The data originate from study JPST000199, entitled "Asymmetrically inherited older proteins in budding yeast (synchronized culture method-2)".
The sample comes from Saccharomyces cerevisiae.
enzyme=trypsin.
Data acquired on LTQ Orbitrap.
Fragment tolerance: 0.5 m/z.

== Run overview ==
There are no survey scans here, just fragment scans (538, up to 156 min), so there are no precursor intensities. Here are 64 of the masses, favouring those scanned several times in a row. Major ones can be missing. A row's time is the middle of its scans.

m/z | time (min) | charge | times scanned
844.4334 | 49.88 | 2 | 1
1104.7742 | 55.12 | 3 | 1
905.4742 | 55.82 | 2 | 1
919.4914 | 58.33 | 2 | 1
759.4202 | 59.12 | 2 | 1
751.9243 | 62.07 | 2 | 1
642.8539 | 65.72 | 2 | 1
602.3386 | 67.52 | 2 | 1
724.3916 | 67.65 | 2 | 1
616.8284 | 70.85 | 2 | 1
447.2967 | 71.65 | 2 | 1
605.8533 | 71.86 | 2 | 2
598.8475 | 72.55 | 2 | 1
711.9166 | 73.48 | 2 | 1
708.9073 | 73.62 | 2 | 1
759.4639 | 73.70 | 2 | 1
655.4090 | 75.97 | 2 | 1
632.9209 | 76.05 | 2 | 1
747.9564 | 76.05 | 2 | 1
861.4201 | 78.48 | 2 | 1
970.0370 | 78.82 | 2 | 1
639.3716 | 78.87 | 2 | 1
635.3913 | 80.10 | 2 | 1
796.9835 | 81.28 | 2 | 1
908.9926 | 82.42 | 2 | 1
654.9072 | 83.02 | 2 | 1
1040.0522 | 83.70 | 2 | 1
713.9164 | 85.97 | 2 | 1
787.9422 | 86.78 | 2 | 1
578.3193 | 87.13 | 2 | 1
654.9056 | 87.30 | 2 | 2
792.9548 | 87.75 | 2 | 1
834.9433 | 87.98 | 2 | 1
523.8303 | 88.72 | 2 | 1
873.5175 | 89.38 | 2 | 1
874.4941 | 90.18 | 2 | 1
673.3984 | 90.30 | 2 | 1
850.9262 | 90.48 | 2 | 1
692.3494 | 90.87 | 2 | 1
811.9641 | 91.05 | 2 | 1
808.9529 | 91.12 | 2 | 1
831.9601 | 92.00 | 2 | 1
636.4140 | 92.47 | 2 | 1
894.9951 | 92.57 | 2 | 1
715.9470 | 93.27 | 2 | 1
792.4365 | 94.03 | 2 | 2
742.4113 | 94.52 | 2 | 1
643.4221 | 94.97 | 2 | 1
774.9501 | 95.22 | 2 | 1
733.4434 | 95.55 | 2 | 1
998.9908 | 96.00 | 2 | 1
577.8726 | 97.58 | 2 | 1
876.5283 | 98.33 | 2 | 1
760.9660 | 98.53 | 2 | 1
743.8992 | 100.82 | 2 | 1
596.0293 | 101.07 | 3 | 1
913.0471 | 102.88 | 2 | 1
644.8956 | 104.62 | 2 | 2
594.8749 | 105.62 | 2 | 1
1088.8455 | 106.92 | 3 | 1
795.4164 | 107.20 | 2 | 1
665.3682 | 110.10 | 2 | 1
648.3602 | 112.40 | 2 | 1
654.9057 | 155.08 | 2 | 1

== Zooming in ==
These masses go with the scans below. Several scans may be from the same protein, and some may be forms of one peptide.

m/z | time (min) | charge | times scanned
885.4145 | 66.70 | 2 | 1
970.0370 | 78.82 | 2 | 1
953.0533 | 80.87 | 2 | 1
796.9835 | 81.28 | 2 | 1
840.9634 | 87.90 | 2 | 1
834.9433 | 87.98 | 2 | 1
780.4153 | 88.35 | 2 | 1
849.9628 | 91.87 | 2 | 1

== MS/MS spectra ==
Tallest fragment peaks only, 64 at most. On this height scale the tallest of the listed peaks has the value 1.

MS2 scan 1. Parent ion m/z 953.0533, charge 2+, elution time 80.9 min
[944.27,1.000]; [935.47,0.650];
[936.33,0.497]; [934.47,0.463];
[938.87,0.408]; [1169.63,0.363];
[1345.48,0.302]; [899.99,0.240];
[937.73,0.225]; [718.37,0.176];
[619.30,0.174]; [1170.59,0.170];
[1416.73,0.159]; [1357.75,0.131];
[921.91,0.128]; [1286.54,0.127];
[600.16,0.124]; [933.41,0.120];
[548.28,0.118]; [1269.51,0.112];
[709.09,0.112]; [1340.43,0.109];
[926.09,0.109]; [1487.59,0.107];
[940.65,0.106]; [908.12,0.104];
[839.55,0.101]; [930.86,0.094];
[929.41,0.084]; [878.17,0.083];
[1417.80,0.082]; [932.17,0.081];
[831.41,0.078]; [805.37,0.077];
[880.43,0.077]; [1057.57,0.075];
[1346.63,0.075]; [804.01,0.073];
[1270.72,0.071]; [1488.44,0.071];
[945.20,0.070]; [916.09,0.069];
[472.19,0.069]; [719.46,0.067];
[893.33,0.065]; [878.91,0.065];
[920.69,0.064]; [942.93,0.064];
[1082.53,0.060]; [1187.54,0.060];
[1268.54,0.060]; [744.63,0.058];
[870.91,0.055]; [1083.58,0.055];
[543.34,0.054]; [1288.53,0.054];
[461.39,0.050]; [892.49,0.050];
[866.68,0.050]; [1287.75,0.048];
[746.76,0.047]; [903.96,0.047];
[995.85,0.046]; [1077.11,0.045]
Sequence: M[Oxidation]VLTTM[Oxidation]IPTVLLTKRR, probability 90%
Protein: Putative uncharacterized membrane protein YMR173W-A (YMR173W-A, A0A023PXQ4)
Interpreted peaks: {"944.27": "parent-H2O++", "1345.48": "b12", "709.09": "b6", "1346.63": "b12 13C", "543.34": "y4-NH3", "461.39": "b4"}

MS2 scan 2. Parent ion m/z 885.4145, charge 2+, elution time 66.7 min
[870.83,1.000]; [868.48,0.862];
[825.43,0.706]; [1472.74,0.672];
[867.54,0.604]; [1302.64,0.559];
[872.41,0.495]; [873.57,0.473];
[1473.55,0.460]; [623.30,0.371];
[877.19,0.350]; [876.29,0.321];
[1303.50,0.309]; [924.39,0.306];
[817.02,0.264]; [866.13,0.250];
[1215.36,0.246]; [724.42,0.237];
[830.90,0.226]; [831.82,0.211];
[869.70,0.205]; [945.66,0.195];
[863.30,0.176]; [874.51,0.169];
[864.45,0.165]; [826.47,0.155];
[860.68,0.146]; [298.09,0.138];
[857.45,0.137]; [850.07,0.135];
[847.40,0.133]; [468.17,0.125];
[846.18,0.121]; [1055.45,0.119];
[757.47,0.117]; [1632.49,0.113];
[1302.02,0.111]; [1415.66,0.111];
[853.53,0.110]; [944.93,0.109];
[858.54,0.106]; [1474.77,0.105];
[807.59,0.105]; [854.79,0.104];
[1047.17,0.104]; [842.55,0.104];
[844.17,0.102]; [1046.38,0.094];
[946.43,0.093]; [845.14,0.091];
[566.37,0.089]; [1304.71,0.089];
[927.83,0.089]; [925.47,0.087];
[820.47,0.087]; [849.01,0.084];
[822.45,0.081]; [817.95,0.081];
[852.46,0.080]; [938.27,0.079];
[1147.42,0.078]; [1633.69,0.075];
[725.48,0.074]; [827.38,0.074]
Sequence: HC[Carbamidomethyl]GISC[Carbamidomethyl]MVTTGGTNLR[Label:13C(6)], probability 99%
Protein: ATP-dependent RNA helicase DHH1 (DHH1, P39517)
Interpreted peaks: {"825.43": "y8", "1472.74": "y14", "1302.64": "y12", "1473.55": "y14 13C", "623.30": "y6", "876.29": "parent-H2O++", "1303.50": "y12 13C", "924.39": "y9", "817.02": "y15++", "724.42": "y7", "826.47": "y8 13C", "298.09": "b2", "468.17": "b4", "846.18": "b7", "1055.45": "y10", "1415.66": "y13", "1046.38": "b9", "566.37": "y5", "925.47": "y9 13C", "1147.42": "b10", "725.48": "y7 13C"}

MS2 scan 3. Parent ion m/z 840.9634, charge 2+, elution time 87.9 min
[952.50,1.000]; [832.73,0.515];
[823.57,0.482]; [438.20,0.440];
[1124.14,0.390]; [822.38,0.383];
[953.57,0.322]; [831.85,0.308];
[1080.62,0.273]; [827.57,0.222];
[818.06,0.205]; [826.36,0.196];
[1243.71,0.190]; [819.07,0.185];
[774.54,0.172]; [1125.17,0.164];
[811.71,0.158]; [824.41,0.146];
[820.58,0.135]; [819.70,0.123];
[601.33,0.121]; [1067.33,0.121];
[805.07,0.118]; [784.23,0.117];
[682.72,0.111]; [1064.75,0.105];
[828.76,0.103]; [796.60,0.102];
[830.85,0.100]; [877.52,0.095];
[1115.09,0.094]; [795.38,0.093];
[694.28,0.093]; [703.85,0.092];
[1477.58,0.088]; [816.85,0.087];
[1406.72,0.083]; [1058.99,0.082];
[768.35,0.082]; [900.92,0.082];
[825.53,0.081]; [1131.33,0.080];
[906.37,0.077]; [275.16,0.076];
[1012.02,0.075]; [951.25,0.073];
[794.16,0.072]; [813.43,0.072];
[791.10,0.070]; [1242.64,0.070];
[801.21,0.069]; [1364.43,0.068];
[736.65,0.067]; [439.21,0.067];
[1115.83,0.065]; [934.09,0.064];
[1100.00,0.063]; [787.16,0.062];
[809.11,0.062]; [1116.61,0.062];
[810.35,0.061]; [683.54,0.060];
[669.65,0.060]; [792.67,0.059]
Sequence: NC[Carbamidomethyl]YYK[Label:13C(6)]PSVLNLIGK[Label:13C(6)], probability 98%
Protein: Tricalbin-2 (TCB2, P48231)
Interpreted peaks: {"438.20": "b3", "831.85": "parent-H2O++", "1080.62": "y10", "1243.71": "y11", "601.33": "b4", "784.23": "y13++", "703.85": "y12++", "1406.72": "y12", "275.16": "b2", "736.65": "b12++", "439.21": "b3 13C"}

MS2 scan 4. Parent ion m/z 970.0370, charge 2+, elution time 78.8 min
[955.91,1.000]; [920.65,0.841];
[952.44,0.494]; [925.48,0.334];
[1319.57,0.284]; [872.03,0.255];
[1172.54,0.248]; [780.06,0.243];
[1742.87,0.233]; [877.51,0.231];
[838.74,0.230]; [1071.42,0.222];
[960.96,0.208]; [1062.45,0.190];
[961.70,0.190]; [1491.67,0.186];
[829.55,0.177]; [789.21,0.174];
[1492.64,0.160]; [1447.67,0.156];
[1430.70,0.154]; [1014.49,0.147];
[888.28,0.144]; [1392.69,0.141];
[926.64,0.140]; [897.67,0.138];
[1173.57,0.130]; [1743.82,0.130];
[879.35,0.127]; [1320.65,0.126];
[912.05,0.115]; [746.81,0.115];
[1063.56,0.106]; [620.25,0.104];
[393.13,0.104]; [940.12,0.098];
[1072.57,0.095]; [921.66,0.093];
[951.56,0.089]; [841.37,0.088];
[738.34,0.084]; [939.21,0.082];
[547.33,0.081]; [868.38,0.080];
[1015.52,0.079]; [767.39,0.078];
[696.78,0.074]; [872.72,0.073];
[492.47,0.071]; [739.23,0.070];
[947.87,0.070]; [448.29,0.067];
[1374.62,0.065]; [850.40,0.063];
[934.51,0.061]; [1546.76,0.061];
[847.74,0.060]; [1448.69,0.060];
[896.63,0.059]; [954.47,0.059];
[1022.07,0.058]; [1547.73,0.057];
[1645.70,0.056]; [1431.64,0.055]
Sequence: VPPVVQFTGHGSSVVTTVK, probability 99%
Protein: Actin-interacting protein 1 (AIP1, P46680)
Interpreted peaks: {"920.65": "y18++", "925.48": "b9", "1319.57": "y13", "872.03": "y17++", "1172.54": "y12", "1742.87": "y17", "877.51": "y9", "1071.42": "y11", "960.96": "parent-H2O++", "1062.45": "b10", "1491.67": "b15", "1492.64": "b15 13C", "1447.67": "y14", "1430.70": "y14-NH3", "1014.49": "y10", "1392.69": "b14", "926.64": "b9 13C", "1173.57": "y12 13C", "1743.82": "y17 13C", "1320.65": "y13 13C", "1063.56": "b10 13C", "620.25": "b6", "393.13": "b4", "1072.57": "y11 13C", "547.33": "y5", "868.38": "b8", "1015.52": "y10 13C", "767.39": "b7", "696.78": "b14++", "448.29": "y4", "1374.62": "b14-H2O", "850.40": "b8-H2O", "1546.76": "y15", "1448.69": "y14 13C", "1547.73": "y15 13C", "1645.70": "y16", "1431.64": "y14-NH3 13C"}

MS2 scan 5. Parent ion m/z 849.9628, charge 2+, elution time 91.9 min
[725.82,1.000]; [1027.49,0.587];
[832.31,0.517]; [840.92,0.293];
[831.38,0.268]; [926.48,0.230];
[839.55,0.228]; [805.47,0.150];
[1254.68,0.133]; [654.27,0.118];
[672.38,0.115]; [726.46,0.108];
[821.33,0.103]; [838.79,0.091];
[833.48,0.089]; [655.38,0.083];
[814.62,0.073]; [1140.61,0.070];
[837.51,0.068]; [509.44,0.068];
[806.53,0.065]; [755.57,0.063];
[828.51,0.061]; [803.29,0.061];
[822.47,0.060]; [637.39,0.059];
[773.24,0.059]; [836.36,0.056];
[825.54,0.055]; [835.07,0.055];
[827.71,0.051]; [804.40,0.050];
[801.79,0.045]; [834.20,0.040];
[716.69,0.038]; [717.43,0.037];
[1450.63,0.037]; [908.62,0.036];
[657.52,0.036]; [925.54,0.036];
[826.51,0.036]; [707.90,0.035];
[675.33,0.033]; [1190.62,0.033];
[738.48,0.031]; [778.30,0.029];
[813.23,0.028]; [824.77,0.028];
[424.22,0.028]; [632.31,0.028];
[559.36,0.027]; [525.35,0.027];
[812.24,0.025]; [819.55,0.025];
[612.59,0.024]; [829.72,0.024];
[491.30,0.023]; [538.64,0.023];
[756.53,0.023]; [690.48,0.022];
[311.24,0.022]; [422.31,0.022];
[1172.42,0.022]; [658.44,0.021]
Sequence: FTPVNITSPNLSFQK[Label:13C(6)], probability 90%
Protein: Inositol hexakisphosphate and diphosphoinositol-pentakisphosphate kinase (VIP1, Q06685)
Interpreted peaks: {"725.82": "y13++", "1027.49": "y9", "840.92": "parent-H2O++", "926.48": "y8", "839.55": "y7", "1254.68": "y11", "654.27": "b6-H2O", "672.38": "b6", "1140.61": "y10", "559.36": "b5"}

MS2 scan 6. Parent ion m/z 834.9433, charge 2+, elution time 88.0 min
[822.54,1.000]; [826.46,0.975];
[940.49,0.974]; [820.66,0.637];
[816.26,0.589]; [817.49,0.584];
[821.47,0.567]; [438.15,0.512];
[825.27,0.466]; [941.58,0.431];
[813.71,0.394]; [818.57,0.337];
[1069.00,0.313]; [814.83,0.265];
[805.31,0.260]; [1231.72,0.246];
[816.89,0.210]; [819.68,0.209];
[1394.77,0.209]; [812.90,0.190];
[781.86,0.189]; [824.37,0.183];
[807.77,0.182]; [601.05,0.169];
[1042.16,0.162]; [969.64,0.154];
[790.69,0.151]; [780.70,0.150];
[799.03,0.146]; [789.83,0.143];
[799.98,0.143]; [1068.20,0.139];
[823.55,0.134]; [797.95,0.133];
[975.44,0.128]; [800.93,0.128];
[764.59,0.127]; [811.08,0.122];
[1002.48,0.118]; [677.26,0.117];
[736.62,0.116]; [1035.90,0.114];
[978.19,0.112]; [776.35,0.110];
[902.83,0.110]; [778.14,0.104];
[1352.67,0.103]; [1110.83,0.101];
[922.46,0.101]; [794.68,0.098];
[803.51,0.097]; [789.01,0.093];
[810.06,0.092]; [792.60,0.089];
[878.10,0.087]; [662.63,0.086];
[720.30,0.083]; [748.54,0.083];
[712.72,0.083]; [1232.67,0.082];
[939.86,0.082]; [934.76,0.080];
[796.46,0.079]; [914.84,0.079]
Against scan 3, the neutral mass is about 12.04 Da lighter. Recurring here: scan 3's b3 and b4. Shifted by that mass, divided by the ion's charge: scan 3's y10 to 1069.00, y11 to 1231.72, y12 to 1394.77, y13++ to 778.14.
Sequence: NC[Carbamidomethyl]YYKPSVLNLIGK, probability 98%
Protein: Tricalbin-2 (TCB2, P48231)
Interpreted peaks: {"940.49": "y9", "438.15": "b3", "941.58": "y9 13C", "1069.00": "y10", "1231.72": "y11", "1394.77": "y12", "601.05": "b4", "778.14": "y13++", "1352.67": "b11", "1232.67": "y11 13C"}

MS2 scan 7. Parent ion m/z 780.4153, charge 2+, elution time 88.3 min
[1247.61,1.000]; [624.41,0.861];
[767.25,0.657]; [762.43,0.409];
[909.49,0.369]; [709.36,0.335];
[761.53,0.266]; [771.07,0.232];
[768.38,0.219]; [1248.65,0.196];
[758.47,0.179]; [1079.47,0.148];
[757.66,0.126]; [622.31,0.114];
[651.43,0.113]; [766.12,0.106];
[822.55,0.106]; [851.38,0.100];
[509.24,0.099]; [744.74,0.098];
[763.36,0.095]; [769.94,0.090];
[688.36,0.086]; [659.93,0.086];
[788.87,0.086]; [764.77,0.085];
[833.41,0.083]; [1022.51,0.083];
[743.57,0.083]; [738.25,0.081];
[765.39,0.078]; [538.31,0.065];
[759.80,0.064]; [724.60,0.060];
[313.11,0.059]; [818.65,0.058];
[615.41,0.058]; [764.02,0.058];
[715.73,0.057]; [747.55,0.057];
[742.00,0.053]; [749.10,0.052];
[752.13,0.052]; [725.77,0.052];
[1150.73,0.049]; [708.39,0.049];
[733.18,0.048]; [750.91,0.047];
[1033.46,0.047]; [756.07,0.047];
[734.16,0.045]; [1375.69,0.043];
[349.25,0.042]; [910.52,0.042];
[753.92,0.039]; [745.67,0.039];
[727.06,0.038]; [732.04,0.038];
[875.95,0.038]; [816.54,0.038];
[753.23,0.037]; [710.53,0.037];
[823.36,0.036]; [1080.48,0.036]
Sequence: AIGAPAGLSISLC[Carbamidomethyl]SSR, probability 99%
Protein: Alanine--glyoxylate aminotransferase 1 (AGX1, P43567)
Interpreted peaks: {"1247.61": "y12", "624.41": "y12++", "909.49": "y8", "709.36": "y6", "1248.65": "y12 13C", "1079.47": "y10", "622.31": "y5", "651.43": "b8", "822.55": "y7", "851.38": "b10", "509.24": "y4", "688.36": "y14++", "659.93": "y13++", "1022.51": "y9", "538.31": "b7", "313.11": "b4", "1150.73": "y11", "1375.69": "y14", "349.25": "y3", "823.36": "y7 13C", "1080.48": "y10 13C"}

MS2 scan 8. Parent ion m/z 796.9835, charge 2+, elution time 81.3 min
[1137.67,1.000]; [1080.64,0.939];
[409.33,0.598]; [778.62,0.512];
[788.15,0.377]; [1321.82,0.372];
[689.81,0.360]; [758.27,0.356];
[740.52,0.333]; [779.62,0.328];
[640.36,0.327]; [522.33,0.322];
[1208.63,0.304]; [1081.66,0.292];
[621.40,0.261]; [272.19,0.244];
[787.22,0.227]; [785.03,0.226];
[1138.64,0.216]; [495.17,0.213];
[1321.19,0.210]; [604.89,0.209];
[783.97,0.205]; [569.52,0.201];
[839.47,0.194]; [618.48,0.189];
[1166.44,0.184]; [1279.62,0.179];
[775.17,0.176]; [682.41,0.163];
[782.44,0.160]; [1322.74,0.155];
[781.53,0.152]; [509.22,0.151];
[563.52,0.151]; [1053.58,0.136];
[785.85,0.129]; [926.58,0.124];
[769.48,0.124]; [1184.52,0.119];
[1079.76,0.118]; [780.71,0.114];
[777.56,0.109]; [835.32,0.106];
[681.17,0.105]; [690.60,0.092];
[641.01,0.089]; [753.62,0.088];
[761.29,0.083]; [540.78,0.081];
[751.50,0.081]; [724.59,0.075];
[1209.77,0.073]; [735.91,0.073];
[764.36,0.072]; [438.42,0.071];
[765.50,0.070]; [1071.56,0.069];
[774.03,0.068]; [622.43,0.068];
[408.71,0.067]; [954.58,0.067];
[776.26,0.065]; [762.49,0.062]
Sequence: TIVAAGPGSVLVIHPR[Label:13C(6)], probability 99%
Protein: Coatomer subunit alpha (COP1, P53622)
Interpreted peaks: {"1137.67": "y11", "1080.64": "y10", "788.15": "parent-H2O++", "689.81": "y14++", "740.52": "y6", "640.36": "y13++", "1208.63": "y12", "1081.66": "y10 13C", "1138.64": "y11 13C", "604.89": "y12++", "569.52": "y11++", "839.47": "y7", "1279.62": "y13", "926.58": "y8", "540.78": "y10++", "1209.77": "y12 13C", "438.42": "b5-H2O"}

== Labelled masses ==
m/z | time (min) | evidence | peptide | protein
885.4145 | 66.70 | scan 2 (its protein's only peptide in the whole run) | HC[Carbamidomethyl]GISC[Carbamidomethyl]MVTTGGTNLR[Label:13C(6)] | DHH1 (rests on one peptide)
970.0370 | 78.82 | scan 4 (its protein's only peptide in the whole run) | VPPVVQFTGHGSSVVTTVK | AIP1 (rests on one peptide)
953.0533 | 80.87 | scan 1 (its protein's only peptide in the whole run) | M[Oxidation]VLTTM[Oxidation]IPTVLLTKRR | YMR173W-A (rests on one peptide)
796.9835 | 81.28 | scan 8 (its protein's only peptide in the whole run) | TIVAAGPGSVLVIHPR[Label:13C(6)] | COP1 (rests on one peptide)
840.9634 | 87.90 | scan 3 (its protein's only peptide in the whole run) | NC[Carbamidomethyl]YYK[Label:13C(6)]PSVLNLIGK[Label:13C(6)] | TCB2 (rests on one peptide)
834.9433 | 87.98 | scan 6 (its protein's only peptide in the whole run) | NC[Carbamidomethyl]YYKPSVLNLIGK | TCB2 (rests on one peptide)
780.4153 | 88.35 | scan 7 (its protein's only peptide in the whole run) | AIGAPAGLSISLC[Carbamidomethyl]SSR | AGX1 (rests on one peptide)
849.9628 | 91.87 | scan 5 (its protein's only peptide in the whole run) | FTPVNITSPNLSFQK[Label:13C(6)] | VIP1 (rests on one peptide)